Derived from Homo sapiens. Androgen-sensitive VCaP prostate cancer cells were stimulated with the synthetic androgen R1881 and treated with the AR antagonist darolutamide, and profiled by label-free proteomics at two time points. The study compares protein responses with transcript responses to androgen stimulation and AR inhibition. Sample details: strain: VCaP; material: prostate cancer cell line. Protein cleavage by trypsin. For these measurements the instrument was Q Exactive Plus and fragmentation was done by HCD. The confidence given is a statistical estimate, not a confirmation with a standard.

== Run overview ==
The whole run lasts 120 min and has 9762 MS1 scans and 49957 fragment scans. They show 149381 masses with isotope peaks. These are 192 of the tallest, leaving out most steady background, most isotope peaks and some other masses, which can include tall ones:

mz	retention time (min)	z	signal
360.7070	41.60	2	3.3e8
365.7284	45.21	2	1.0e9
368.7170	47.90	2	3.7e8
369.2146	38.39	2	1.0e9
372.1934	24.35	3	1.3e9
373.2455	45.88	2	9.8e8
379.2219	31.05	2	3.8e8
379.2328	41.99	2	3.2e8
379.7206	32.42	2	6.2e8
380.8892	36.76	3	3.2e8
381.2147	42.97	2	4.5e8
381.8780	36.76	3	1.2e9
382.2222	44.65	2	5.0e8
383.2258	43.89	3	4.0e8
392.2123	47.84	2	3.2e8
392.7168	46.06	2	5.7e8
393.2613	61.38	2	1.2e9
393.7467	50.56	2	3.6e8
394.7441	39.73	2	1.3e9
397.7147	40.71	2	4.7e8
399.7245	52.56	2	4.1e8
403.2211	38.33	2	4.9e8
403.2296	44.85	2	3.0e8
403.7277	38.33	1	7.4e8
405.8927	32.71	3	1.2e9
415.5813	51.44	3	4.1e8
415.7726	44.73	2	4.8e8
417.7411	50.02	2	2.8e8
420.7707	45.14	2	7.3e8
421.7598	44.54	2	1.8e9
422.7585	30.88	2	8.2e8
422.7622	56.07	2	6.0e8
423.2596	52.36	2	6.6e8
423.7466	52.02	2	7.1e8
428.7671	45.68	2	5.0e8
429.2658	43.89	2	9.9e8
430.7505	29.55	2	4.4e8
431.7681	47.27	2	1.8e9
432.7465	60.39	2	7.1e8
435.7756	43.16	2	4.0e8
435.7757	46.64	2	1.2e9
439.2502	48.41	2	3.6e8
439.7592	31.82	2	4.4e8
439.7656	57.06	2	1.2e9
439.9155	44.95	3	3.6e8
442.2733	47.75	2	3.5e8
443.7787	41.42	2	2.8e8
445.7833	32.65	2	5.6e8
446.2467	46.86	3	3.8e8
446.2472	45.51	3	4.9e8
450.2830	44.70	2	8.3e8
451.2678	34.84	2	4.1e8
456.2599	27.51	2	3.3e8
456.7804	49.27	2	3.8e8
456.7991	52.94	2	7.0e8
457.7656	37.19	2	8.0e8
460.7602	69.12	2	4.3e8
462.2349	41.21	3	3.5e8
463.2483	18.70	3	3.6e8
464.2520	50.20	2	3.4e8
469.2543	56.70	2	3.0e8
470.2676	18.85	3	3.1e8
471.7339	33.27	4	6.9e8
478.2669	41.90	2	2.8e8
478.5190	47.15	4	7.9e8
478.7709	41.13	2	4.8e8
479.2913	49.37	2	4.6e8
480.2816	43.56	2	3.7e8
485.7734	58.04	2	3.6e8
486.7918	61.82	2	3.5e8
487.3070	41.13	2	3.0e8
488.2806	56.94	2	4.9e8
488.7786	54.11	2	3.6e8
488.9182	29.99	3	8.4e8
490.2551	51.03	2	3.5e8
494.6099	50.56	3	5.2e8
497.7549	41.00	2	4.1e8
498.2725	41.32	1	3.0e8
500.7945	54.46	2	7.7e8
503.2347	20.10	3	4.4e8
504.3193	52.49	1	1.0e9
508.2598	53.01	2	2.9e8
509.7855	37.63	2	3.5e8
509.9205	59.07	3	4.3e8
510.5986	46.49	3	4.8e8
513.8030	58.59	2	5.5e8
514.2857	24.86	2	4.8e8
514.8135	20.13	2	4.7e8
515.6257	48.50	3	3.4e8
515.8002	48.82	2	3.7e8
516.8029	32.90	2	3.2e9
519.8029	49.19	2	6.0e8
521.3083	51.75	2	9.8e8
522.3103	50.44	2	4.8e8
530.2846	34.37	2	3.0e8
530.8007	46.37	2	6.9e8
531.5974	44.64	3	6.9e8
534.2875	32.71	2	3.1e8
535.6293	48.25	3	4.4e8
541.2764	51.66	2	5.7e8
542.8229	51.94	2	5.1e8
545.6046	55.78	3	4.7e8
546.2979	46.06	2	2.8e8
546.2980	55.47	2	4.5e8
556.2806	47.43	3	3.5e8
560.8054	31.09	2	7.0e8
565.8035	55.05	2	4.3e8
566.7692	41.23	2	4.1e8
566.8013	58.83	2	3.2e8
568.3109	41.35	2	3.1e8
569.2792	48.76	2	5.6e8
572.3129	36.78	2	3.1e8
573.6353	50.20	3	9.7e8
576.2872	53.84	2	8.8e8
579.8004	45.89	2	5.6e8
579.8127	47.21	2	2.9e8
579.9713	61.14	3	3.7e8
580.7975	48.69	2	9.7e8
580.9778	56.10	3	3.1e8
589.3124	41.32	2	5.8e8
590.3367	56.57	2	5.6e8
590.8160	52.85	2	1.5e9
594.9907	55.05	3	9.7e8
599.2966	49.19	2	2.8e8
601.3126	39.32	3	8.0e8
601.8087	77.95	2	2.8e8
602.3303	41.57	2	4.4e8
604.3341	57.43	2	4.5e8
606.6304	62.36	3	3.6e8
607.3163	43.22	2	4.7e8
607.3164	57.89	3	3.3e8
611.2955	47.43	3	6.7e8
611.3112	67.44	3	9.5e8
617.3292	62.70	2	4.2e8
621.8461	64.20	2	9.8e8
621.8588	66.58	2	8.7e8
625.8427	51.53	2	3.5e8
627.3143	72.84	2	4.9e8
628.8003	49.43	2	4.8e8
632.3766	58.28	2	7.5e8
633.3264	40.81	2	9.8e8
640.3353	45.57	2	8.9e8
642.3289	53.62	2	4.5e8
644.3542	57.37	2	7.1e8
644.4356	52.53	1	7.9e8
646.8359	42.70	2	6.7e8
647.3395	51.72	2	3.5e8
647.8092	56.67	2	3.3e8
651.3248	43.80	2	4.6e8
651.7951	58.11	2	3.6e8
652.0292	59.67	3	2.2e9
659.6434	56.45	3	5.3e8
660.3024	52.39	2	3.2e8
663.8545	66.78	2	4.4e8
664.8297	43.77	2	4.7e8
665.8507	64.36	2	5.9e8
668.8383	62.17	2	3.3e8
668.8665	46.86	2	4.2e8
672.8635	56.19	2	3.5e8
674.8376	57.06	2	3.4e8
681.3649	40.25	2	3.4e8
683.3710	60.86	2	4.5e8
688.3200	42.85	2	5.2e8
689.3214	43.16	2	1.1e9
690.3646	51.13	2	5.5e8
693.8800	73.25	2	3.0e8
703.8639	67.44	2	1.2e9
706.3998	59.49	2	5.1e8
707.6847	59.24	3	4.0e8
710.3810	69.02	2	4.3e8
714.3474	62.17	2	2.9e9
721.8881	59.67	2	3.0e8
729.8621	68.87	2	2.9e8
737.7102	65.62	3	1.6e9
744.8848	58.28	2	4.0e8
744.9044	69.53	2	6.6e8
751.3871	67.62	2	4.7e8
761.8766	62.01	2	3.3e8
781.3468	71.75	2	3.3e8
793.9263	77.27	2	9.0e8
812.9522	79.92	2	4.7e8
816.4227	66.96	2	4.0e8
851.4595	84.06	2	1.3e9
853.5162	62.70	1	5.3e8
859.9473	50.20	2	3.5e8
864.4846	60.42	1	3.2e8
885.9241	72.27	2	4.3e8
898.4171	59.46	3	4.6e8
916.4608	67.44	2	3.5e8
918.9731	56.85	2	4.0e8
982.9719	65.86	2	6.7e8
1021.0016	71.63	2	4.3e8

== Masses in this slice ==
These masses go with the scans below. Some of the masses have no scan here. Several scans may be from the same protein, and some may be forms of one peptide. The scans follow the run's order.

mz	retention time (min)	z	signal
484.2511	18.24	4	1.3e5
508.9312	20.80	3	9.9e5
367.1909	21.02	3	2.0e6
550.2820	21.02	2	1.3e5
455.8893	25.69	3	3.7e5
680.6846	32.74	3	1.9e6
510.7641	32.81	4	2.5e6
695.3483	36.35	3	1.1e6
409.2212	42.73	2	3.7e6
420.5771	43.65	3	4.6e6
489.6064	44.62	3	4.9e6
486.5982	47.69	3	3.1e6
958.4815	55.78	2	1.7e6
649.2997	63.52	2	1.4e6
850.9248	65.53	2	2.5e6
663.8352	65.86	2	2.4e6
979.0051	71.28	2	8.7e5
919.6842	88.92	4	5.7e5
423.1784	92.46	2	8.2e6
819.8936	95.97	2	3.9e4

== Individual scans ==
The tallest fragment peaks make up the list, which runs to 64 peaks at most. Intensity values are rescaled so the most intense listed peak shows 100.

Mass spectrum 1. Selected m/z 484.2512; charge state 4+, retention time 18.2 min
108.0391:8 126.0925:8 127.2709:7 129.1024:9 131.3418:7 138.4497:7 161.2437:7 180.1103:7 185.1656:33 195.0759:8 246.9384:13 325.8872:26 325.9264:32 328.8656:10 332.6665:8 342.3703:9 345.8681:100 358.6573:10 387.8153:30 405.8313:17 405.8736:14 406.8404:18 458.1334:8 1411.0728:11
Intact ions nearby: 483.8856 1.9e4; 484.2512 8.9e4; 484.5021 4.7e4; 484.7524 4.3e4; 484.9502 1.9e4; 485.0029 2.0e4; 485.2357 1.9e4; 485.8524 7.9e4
Top hit: none found

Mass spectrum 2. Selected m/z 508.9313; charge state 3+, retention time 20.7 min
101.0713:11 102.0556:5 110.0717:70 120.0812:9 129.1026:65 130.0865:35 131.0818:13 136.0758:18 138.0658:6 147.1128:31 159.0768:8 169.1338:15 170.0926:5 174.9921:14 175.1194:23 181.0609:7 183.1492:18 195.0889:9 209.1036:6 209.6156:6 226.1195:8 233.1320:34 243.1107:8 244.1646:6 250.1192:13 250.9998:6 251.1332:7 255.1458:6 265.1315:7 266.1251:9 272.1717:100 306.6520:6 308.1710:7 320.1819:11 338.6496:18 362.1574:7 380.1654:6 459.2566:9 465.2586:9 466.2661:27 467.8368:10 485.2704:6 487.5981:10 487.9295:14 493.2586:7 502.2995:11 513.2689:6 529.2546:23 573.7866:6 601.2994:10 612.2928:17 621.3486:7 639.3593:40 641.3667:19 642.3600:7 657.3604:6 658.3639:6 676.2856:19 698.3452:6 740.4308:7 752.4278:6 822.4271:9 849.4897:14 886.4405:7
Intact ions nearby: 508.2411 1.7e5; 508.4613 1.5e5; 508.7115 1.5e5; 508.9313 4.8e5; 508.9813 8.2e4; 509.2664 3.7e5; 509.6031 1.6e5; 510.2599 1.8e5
Top hit: M[+15.9949]RPQM[+15.9949]PIHQNLK - 0.99
From: Phosphatidylinositol-3-phosphate phosphatase MTMR1 (MTMR1, Q13613)
What each peak is: [(101.0713, "Imm-Q"), (110.0717, "Imm-H"), (129.1026, "y1-H2O"), (130.0865, "y1-NH3"), (147.1128, "y1"), (265.1315, "b4^2+"), (320.1819, "y5^2+"), (338.6496, "b5^2+"), (380.1654, "int. HQN"), (465.2586, "b4-CH4SO"), (485.2704, "y4-NH3"), (487.5981, "prec-CH4SO^3+"), (487.9295, "prec-CH4SO^3+ iso1"), (502.2995, "y4"), (529.2546, "b4"), (612.2928, "b5-CH4SO"), (639.3593, "y5"), (676.2856, "b5"), (822.4271, "b7-CH4SO"), (849.4897, "y7"), (886.4405, "b7")]

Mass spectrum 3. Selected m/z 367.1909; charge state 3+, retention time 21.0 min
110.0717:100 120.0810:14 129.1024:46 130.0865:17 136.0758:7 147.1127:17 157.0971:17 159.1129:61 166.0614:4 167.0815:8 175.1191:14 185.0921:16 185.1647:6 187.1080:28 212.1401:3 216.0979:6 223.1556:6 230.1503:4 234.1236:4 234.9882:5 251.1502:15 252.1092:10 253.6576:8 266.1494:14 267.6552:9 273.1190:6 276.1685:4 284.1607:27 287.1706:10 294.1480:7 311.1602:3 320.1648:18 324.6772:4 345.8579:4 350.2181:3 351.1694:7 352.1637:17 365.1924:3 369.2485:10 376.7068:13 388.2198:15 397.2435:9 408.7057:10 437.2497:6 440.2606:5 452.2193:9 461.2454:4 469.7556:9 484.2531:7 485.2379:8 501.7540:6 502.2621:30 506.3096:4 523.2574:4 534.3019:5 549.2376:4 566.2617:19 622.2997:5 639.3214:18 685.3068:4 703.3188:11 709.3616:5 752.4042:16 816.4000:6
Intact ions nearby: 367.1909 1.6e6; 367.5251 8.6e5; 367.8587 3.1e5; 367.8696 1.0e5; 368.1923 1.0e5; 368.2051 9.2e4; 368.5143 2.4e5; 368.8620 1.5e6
Top hit: PSVLHNTGM[+15.9949]K - 0.99
From: Nuclear receptor corepressor 2 (NCOR2, Q9Y618)
What each peak is: [(110.0717, "Imm-H"), (129.1024, "y1-H2O"), (130.0865, "y1-NH3"), (147.1127, "y1"), (157.0971, "a2"), (159.1129, "int. SV-CO"), (167.0815, "b2-H2O"), (185.0921, "b2"), (187.1080, "int. SV"), (216.0979, "int. NT"), (223.1556, "int. LH-CO"), (230.1503, "y2-CH4SO"), (251.1502, "int. LH"), (252.1092, "int. HN"), (266.1494, "b3-H2O"), (267.6552, "b5^2+"), (273.1190, "int. NTG"), (284.1607, "b3"), (287.1706, "y3-CH4SO"), (294.1480, "y2"), (320.1648, "y6-CH4SO^2+"), (324.6772, "b6^2+"), (345.8579, "prec-CH4SO^3+"), (350.2181, "int. VLH"), (351.1694, "y3"), (352.1637, "y6^2+"), (365.1924, "int. LHN"), (369.2485, "a4"), (376.7068, "y7-CH4SO^2+"), (388.2198, "y4-CH4SO"), (397.2435, "b4"), (408.7057, "y7^2+"), (437.2497, "int. SVLH"), (452.2193, "y4"), (469.7556, "y9-CH4SO^2+"), (501.7540, "y9^2+"), (502.2621, "y5-CH4SO"), (506.3096, "a5"), (534.3019, "b5"), (549.2376, "y5-NH3"), (566.2617, "y5"), (639.3214, "y6-CH4SO"), (685.3068, "y6-H2O"), (703.3188, "y6"), (752.4042, "y7-CH4SO"), (816.4000, "y7")]

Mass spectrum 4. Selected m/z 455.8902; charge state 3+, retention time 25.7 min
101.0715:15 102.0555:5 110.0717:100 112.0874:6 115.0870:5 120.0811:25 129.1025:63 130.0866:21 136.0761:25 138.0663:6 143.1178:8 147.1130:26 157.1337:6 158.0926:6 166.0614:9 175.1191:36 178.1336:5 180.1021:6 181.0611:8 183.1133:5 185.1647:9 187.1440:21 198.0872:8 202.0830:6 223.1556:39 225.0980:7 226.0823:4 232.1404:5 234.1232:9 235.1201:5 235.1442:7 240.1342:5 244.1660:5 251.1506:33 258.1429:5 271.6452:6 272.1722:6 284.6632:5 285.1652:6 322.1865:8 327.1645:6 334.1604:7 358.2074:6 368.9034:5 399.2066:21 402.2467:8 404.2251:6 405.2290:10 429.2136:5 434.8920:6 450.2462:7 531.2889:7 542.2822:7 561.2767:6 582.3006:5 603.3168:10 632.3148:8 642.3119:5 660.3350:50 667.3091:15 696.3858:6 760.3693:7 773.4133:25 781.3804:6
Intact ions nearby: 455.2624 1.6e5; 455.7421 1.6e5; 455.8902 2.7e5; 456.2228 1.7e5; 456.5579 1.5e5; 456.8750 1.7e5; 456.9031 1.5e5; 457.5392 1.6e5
Top hit: RFEQAQHM[+15.9949]FR - 0.95
From: Partitioning defective 3 homolog (PARD3, Q8TEW0)
What each peak is: [(101.0715, "Imm-Q"), (102.0555, "Imm-E"), (110.0717, "Imm-H"), (112.0874, "Imm-R-NH3"), (120.0811, "Imm-F"), (158.0926, "y1-NH3"), (175.1191, "y1"), (322.1865, "y2"), (405.2290, "a3"), (542.2822, "y4-CH4SO"), (561.2767, "b4"), (632.3148, "b5"), (760.3693, "b6")]

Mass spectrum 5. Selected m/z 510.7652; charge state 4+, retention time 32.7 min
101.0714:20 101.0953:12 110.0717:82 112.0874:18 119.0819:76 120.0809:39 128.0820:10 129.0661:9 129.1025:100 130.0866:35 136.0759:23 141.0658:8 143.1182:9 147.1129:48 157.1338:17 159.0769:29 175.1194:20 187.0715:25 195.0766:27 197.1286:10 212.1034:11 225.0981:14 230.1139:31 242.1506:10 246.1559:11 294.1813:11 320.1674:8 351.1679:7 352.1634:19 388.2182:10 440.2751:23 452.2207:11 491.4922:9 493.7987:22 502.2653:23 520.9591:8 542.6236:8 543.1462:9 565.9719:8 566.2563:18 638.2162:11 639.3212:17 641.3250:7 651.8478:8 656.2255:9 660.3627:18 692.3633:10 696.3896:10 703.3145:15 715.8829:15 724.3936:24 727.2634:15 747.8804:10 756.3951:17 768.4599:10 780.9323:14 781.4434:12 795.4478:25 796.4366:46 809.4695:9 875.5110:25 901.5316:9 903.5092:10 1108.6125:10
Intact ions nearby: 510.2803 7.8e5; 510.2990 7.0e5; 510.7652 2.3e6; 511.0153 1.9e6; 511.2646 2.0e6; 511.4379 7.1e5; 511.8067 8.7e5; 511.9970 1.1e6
Against scan 3, the neutral mass is about 940.48 Da heavier. Recurring here: scan 3's y1, y3, y4, y5, y6 and y6^2+.
Top hit: TQDALQQRPSVLHNTGM[+15.9949]K - 0.99
From: Nuclear receptor corepressor 2 (NCOR2, Q9Y618)
What each peak is: [(101.0714, "Imm-Q"), (110.0717, "Imm-H"), (112.0874, "Imm-R-NH3"), (129.1025, "y1-H2O"), (130.0866, "y1-NH3"), (147.1129, "y1"), (212.1034, "b2-H2O"), (230.1139, "b2"), (351.1679, "y3"), (352.1634, "y6^2+"), (388.2182, "y4-CH4SO"), (452.2207, "y4"), (502.2653, "y5-CH4SO"), (565.9719, "y15^3+"), (566.2563, "y5"), (639.3212, "b6-H2O"), (660.3627, "b12-H2O^2+"), (692.3633, "y12^2+"), (703.3145, "y6"), (724.3936, "y13-CH4SO^2+"), (747.8804, "y13-NH3^2+"), (756.3951, "y13^2+")]

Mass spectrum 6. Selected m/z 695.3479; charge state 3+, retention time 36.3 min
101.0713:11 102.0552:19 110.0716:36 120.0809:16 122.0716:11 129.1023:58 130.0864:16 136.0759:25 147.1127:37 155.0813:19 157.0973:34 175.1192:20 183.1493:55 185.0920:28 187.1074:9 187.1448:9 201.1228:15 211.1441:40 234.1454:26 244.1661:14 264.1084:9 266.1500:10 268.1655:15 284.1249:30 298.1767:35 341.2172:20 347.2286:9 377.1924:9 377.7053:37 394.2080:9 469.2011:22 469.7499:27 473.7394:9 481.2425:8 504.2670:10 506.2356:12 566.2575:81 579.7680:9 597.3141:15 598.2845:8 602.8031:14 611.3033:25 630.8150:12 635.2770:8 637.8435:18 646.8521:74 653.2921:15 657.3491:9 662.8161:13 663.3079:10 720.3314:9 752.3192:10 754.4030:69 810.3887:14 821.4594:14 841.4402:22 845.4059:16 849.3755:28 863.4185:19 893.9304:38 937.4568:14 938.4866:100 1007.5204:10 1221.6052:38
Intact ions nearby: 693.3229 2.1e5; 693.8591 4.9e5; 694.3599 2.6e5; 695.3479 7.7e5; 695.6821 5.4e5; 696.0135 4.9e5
Top hit: PLSPPAQGDPGEPSPC[+57.0215]RPPK - 0.99
From: Beta/gamma crystallin domain-containing protein 1 (CRYBG1, Q9Y4K1)
What each peak is: [(101.0713, "Imm-Q"), (102.0552, "Imm-E"), (129.1023, "y1-H2O"), (130.0864, "y1-NH3"), (147.1127, "y1"), (155.0813, "int. PG"), (157.0973, "int. SP-CO"), (183.1493, "a2"), (185.0920, "int. SP"), (201.1228, "int. LS"), (211.1441, "b2"), (244.1661, "y2"), (266.1500, "int. PPA"), (284.1249, "int. PGE"), (298.1767, "b3"), (341.2172, "y3"), (377.7053, "y6^2+"), (394.2080, "int. PPAQ"), (469.2011, "int. PAQGD"), (469.7499, "y8^2+"), (566.2575, "int. PPAQGD"), (611.3033, "y11^2+"), (657.3491, "y5"), (754.4030, "y6"), (841.4402, "y7"), (845.4059, "y16^2+"), (863.4185, "b9"), (893.9304, "y17^2+"), (937.4568, "y18^2+"), (938.4866, "y8"), (1221.6052, "y11")]

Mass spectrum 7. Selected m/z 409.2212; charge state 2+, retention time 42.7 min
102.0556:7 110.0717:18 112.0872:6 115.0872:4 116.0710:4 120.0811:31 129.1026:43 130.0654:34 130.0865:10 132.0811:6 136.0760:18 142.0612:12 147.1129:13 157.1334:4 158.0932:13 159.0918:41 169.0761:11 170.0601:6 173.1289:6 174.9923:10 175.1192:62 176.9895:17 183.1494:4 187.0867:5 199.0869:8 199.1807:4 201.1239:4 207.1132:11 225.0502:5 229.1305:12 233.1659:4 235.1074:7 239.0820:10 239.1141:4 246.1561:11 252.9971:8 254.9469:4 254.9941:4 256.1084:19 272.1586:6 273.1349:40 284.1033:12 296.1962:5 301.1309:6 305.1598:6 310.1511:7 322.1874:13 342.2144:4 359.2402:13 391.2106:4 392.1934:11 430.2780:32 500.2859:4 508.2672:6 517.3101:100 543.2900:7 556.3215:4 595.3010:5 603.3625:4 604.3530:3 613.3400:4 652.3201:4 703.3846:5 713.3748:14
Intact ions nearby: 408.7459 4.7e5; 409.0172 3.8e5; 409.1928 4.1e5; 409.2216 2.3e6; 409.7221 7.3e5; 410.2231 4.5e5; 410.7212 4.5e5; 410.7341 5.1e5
Top hit: NWSAIAR - 0.99
From: Nuclear receptor corepressor 2 (NCOR2, Q9Y618)
What each peak is: [(112.0872, "Imm-R-NH3"), (158.0932, "y1-NH3"), (159.0918, "Imm-W"), (175.1192, "y1"), (229.1305, "y2-NH3"), (246.1561, "y2"), (272.1586, "int. SAI"), (273.1349, "a2"), (284.1033, "b2-NH3"), (301.1309, "b2"), (342.2144, "y3-NH3"), (359.2402, "y3"), (430.2780, "y4"), (500.2859, "y5-NH3"), (517.3101, "y5"), (703.3846, "y6")]

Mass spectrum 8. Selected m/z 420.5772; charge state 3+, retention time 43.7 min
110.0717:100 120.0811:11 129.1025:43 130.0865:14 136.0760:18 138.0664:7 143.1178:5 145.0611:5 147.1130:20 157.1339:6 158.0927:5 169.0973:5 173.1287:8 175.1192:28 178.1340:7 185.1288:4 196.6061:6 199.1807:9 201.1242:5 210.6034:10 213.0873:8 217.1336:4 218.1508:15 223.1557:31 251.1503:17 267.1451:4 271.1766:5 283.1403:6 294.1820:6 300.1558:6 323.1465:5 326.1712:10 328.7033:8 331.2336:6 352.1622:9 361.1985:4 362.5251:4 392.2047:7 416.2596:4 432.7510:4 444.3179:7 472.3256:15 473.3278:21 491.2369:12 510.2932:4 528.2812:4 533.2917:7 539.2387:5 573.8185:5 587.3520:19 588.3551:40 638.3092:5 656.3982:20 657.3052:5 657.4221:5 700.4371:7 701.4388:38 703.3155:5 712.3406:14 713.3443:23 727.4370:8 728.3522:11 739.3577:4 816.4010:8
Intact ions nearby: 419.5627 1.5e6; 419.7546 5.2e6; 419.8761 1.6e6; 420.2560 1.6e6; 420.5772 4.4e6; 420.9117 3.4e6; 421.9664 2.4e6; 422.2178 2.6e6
Top hit: LPANHAPDILAK - 0.99
From: Copper-transporting ATPase 2 (ATP7B, P35670)
What each peak is: [(110.0717, "Imm-H"), (129.1025, "y1-H2O"), (130.0865, "y1-NH3"), (147.1130, "y1"), (201.1242, "y2-NH3"), (218.1508, "y2"), (267.1451, "b5^2+"), (283.1403, "int. PAN"), (323.1465, "int. ANH"), (326.1712, "int. PDI"), (328.7033, "y6^2+"), (331.2336, "y3"), (432.7510, "y8^2+"), (444.3179, "y4"), (491.2369, "int. PANHA"), (510.2932, "int. PDILA"), (573.8185, "y11^2+"), (656.3982, "y6"), (727.4370, "y7"), (816.4010, "b8")]

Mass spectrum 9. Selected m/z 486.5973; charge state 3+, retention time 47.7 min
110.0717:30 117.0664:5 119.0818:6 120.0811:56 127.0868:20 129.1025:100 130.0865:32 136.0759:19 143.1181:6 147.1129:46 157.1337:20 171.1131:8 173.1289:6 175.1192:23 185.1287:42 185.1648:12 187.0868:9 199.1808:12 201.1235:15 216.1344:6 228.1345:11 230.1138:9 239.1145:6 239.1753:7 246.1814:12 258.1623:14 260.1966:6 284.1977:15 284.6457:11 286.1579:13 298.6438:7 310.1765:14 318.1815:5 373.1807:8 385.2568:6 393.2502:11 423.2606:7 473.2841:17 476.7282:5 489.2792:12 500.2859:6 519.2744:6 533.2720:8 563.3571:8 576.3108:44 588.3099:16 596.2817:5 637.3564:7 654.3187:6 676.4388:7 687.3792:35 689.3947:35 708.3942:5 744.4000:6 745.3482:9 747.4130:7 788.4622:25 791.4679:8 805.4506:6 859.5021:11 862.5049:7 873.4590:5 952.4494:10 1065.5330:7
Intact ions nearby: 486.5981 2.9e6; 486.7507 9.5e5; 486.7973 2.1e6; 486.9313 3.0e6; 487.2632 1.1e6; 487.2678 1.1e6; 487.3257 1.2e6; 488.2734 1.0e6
Top hit: SKENHADLGIFVK - 0.99
From: Partitioning defective 3 homolog (PARD3, Q8TEW0)
What each peak is: [(110.0717, "Imm-H"), (120.0811, "Imm-F"), (129.1025, "y1-H2O"), (130.0865, "y1-NH3"), (147.1129, "y1"), (216.1344, "b2"), (230.1138, "b4^2+"), (246.1814, "y2"), (298.6438, "b5^2+"), (318.1815, "int. GIF"), (393.2502, "y3"), (476.7282, "b9^2+"), (500.2859, "y9^2+"), (533.2720, "b10^2+"), (563.3571, "y5"), (596.2817, "b5"), (676.4388, "y6"), (791.4679, "y7"), (862.5049, "y8"), (952.4494, "b9"), (1065.5330, "b10")]
Probable co-eluting peptide: IAVISGVGTR (2+, m/z 486.80): y1 175.1192, b2 185.1287, b3 284.1977, y5 489.2792, y6 576.3108, y7 689.3947, y8 788.4622, y9 859.5021

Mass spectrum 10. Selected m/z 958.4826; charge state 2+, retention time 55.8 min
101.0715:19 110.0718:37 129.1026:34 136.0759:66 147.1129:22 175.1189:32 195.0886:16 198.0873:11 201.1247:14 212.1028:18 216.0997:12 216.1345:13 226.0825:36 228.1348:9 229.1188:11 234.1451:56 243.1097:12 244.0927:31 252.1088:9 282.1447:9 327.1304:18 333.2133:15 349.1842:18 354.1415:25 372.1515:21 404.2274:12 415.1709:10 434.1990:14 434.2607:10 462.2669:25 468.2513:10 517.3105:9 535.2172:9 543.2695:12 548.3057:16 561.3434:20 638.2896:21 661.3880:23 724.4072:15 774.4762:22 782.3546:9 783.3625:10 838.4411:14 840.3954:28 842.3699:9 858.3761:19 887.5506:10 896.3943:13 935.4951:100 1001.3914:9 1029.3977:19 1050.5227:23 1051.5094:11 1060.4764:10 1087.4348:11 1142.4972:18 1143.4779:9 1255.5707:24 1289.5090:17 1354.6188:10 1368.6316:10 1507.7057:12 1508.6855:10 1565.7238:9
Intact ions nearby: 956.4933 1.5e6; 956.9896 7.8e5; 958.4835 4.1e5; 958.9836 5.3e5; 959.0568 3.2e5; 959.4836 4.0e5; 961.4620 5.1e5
Top hit: [+27.9949]-GGTQYDQNHIILNTVSK - 0.90
From: Beta/gamma crystallin domain-containing protein 1 (CRYBG1, Q9Y4K1)
What each peak is: [(101.0715, "Imm-Q"), (110.0718, "Imm-H"), (129.1026, "y1-H2O"), (136.0759, "Imm-Y"), (147.1129, "y1"), (201.1247, "int. TV"), (216.0997, "a3"), (216.1345, "y2-H2O"), (226.0825, "b3-H2O"), (228.1348, "int. LN"), (234.1451, "y2"), (243.1097, "int. QN"), (244.0927, "b3"), (252.1088, "int. NH"), (333.2133, "y3"), (354.1415, "b4-H2O"), (372.1515, "b4"), (434.2607, "y4"), (535.2172, "b5"), (548.3057, "y5"), (661.3880, "y6"), (774.4762, "y7"), (887.5506, "y8"), (1029.3977, "b9"), (1255.5707, "b11"), (1565.7238, "b14-H2O")]

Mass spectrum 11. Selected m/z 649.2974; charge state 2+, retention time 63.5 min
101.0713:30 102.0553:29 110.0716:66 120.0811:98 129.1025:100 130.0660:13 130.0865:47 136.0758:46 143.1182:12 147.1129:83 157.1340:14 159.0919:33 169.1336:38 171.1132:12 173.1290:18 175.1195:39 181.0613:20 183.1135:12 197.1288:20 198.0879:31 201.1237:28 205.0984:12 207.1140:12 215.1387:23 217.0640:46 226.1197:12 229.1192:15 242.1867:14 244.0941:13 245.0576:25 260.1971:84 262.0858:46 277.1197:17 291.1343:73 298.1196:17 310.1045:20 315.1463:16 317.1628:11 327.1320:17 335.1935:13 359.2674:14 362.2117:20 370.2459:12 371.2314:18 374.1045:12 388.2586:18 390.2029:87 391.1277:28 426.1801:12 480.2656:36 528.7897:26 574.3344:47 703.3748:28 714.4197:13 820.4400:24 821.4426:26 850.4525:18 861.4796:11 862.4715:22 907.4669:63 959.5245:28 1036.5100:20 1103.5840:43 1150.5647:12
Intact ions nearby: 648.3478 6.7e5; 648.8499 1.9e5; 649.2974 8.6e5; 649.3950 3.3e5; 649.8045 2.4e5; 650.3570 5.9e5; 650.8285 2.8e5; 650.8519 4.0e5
Top hit: M[+15.9949]NEGFEWQLK - 0.99
From: Dual specificity protein phosphatase 12 (DUSP12, Q9UNI6)
What each peak is: [(101.0713, "Imm-Q"), (102.0553, "Imm-E"), (120.0811, "Imm-F"), (129.1025, "y1-H2O"), (130.0865, "y1-NH3"), (147.1129, "y1"), (159.0919, "Imm-W"), (198.0879, "b2-CH4SO"), (242.1867, "y2-H2O"), (245.0576, "b2-NH3"), (260.1971, "y2"), (262.0858, "b2"), (327.1320, "b3-CH4SO"), (370.2459, "y3-H2O"), (371.2314, "y3-NH3"), (374.1045, "b3-NH3"), (388.2586, "y3"), (391.1277, "b3"), (574.3344, "y4"), (703.3748, "y5"), (850.4525, "y6"), (907.4669, "y7"), (1036.5100, "y8")]

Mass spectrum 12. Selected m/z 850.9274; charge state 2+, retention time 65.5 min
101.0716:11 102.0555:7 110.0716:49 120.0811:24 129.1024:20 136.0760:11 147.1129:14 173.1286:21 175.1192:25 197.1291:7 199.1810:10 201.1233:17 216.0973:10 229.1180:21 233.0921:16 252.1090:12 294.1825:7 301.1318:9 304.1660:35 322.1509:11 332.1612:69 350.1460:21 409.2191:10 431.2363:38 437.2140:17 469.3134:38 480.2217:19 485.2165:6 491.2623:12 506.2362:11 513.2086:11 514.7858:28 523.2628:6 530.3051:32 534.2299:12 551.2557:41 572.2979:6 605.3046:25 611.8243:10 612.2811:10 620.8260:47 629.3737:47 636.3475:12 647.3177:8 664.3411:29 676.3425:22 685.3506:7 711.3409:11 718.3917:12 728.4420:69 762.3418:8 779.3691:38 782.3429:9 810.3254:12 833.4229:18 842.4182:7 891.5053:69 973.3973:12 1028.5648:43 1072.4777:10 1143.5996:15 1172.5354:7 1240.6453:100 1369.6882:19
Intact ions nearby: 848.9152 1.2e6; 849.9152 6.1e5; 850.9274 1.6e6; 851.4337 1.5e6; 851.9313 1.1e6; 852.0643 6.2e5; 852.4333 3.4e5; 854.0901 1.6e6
Top hit: [+27.9949]-GFVEPDHYVVVGAQR - 0.75
From: Transferrin receptor protein 1 (TFRC, P02786), if the peptide is right
What each peak is: [(101.0716, "Imm-Q"), (102.0555, "Imm-E"), (110.0716, "Imm-H"), (120.0811, "Imm-F"), (136.0760, "Imm-Y"), (175.1192, "y1"), (201.1233, "int. VE-CO"), (229.1180, "int. VE"), (233.0921, "b2"), (301.1318, "int. HY"), (304.1660, "a3"), (332.1612, "b3"), (350.1460, "int. PDH"), (431.2363, "y4"), (513.2086, "int. PDHY"), (514.7858, "y9^2+"), (530.3051, "y5"), (572.2979, "y10^2+"), (611.8243, "y11-H2O^2+"), (612.2811, "int. PDHYV"), (620.8260, "y11^2+"), (629.3737, "y6"), (676.3425, "y12-H2O^2+"), (685.3506, "y12^2+"), (728.4420, "y7"), (842.4182, "prec-NH3^2+"), (891.5053, "y8"), (973.3973, "b8"), (1028.5648, "y9"), (1072.4777, "b9"), (1143.5996, "y10"), (1240.6453, "y11"), (1369.6882, "y12")]

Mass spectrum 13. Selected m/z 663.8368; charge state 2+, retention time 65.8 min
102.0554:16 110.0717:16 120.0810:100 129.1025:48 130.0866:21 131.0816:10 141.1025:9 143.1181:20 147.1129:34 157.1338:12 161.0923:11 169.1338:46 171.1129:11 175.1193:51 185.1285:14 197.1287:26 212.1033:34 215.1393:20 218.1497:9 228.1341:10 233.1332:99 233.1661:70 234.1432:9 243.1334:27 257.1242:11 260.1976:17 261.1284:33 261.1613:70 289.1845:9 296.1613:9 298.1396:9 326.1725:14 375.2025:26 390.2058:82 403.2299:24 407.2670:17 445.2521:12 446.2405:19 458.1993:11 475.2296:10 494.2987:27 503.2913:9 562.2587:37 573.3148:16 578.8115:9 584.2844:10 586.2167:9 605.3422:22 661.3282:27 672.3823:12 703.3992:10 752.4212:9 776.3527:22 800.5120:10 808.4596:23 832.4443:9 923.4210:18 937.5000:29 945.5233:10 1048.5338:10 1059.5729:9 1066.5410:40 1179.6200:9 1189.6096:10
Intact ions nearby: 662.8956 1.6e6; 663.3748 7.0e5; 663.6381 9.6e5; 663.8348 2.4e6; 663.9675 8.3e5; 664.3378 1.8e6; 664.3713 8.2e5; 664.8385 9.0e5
Top hit: M[+15.9949]LEESNLSFLK - 0.99
From: Caspase-8 (CASP8, Q14790)
What each peak is: [(102.0554, "Imm-E"), (120.0810, "Imm-F"), (129.1025, "y1-H2O"), (130.0866, "y1-NH3"), (147.1129, "y1"), (197.1287, "b2-CH4SO"), (233.1332, "a2"), (260.1976, "y2"), (261.1284, "b2"), (326.1725, "b3-CH4SO"), (407.2670, "y3"), (494.2987, "y4"), (808.4596, "y7"), (937.5000, "y8"), (1048.5338, "y9-H2O"), (1066.5410, "y9"), (1179.6200, "y10")]
Probable co-eluting peptide: HDIAFVEFDNEVQAGAAR (3+, m/z 663.66): y1 175.1193, y5 445.2521, y6 573.3148, b5 584.2844, y7 672.3823

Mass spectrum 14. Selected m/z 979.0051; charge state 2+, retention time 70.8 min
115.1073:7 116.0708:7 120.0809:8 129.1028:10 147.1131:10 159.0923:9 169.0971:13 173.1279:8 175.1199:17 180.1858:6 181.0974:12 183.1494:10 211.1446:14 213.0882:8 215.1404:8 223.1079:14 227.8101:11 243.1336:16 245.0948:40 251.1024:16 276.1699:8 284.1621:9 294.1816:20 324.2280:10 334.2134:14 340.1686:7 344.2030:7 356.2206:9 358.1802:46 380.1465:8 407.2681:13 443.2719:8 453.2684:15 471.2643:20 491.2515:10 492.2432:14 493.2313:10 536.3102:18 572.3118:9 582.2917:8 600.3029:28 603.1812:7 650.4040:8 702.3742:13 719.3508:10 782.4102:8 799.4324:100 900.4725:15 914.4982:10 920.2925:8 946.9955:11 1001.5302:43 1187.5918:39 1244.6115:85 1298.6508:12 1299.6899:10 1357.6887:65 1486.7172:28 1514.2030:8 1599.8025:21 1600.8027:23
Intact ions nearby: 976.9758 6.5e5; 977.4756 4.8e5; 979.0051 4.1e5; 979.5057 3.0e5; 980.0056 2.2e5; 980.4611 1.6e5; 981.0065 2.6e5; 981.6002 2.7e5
Top hit: M[+15.9949]PLLELGGETTPPLSTER - 0.99
From: Beta/gamma crystallin domain-containing protein 1 (CRYBG1, Q9Y4K1)
What each peak is: [(175.1199, "y1"), (181.0974, "b2-CH4SO"), (183.1494, "int. PL-CO"), (211.1446, "int. PL"), (215.1404, "int. LE-CO"), (243.1336, "int. LE"), (245.0948, "b2"), (294.1816, "b3-CH4SO"), (324.2280, "int. PLL"), (340.1686, "b3-H2O"), (356.2206, "int. LLE"), (358.1802, "b3"), (407.2681, "b4-CH4SO"), (443.2719, "a4"), (453.2684, "int. PLLE"), (471.2643, "b4"), (492.2432, "y4"), (536.3102, "b5-CH4SO"), (572.3118, "a5"), (582.2917, "b5-H2O"), (600.3029, "b5"), (702.3742, "y6"), (782.4102, "y7-NH3"), (799.4324, "y7"), (900.4725, "y8"), (946.9955, "prec-CH4SO^2+"), (1001.5302, "y9"), (1187.5918, "y11"), (1244.6115, "y12"), (1357.6887, "y13"), (1486.7172, "y14"), (1599.8025, "y15"), (1600.8027, "y15 iso1")]

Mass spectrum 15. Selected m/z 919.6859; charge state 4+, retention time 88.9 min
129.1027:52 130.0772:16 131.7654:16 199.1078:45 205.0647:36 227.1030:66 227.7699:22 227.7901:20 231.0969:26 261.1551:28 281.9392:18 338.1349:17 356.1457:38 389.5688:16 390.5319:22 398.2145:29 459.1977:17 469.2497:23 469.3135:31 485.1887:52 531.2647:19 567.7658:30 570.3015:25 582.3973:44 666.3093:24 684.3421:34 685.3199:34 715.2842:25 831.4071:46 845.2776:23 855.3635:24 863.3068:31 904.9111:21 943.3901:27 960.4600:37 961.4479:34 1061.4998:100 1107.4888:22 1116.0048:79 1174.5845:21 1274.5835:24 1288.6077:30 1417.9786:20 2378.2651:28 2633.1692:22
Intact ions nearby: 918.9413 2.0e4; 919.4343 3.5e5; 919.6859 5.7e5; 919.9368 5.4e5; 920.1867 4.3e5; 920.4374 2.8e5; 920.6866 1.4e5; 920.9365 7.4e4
Top hit: M[+15.9949]GGEDDELKGLLGLPEEETELDNLTEFNTAHNK picked at isotope +1 - 0.90
From: Nuclear inhibitor of protein phosphatase 1 (PPP1R8, Q12972)
What each peak is: [(129.1027, "y1-H2O"), (199.1078, "int. PE-CO"), (205.0647, "b2"), (227.1030, "int. PE"), (231.0969, "int. ET"), (261.1551, "y2"), (338.1349, "int. PEE-H2O"), (356.1457, "int. PEE"), (398.2145, "y3"), (469.2497, "y4"), (485.1887, "int. PEEE"), (570.3015, "y5"), (666.3093, "b13^2+"), (684.3421, "y6"), (831.4071, "y7"), (863.3068, "b8"), (960.4600, "y8"), (1061.4998, "y9"), (1107.4888, "y19-NH3^2+"), (1116.0048, "y19^2+"), (1174.5845, "y10"), (1274.5835, "b12"), (1288.6077, "y11")]

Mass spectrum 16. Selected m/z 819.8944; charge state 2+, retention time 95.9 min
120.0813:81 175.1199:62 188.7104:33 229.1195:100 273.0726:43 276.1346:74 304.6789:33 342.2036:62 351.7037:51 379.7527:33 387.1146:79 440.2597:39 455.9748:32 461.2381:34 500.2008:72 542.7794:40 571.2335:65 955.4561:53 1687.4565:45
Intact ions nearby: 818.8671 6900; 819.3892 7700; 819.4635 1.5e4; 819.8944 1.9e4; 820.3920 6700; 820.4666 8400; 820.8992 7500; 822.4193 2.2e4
Top hit: [+27.9949]-DENLALYVENQFR - 0.90
From: Transferrin receptor protein 1 (TFRC, P02786)
What each peak is: [(120.0813, "Imm-F"), (175.1199, "y1"), (229.1195, "int. VE"), (273.0726, "b2"), (276.1346, "int. QF"), (387.1146, "b3"), (500.2008, "b4"), (571.2335, "b5"), (955.4561, "y7")]

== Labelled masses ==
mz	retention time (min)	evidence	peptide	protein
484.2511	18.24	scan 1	unlabelled	-
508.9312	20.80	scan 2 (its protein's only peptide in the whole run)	M[+15.9949]RPQM[+15.9949]PIHQNLK	MTMR1 (rests on one peptide)
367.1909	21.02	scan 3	PSVLHNTGM[+15.9949]K	NCOR2
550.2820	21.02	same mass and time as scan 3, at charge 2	PSVLHNTGM[+15.9949]K	NCOR2
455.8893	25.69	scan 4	RFEQAQHM[+15.9949]FR	PARD3
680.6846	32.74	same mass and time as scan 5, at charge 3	TQDALQQRPSVLHNTGM[+15.9949]K	NCOR2
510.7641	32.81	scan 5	TQDALQQRPSVLHNTGM[+15.9949]K	NCOR2
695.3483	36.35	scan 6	PLSPPAQGDPGEPSPC[+57.0215]RPPK	CRYBG1
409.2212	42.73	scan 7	NWSAIAR	NCOR2
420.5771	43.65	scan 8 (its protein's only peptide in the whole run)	LPANHAPDILAK	ATP7B (rests on one peptide)
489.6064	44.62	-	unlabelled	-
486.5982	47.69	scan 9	SKENHADLGIFVK	PARD3
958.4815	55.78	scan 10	[+27.9949]-GGTQYDQNHIILNTVSK	CRYBG1
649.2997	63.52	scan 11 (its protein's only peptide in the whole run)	M[+15.9949]NEGFEWQLK	DUSP12 (rests on one peptide)
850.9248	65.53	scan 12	[+27.9949]-GFVEPDHYVVVGAQR (uncertain)	TFRC, if the peptide is right
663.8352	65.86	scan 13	M[+15.9949]LEESNLSFLK	CASP8
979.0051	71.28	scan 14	M[+15.9949]PLLELGGETTPPLSTER	CRYBG1
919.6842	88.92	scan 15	M[+15.9949]GGEDDELKGLLGLPEEETELDNLTEFNTAHNK picked at isotope +1	PPP1R8
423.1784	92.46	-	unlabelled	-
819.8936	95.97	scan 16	[+27.9949]-DENLALYVENQFR	TFRC

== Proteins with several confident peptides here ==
- Scans 3, 5 and 7: 3 peptides of Nuclear receptor corepressor 2 (NCOR2, Q9Y618). These scans cover residues 633-639 and 1864-1881 of its 2514 residues.
- Scans 4 and 9: 2 peptides of Partitioning defective 3 homolog (PARD3, Q8TEW0). These scans cover residues 336-345 and 610-622 of its 1356 residues.
- Scans 6, 10 and 14: 3 peptides of Beta/gamma crystallin domain-containing protein 1 (CRYBG1, Q9Y4K1). These scans cover residues 2-21, 923-940 and 2101-2117 of its 2131 residues.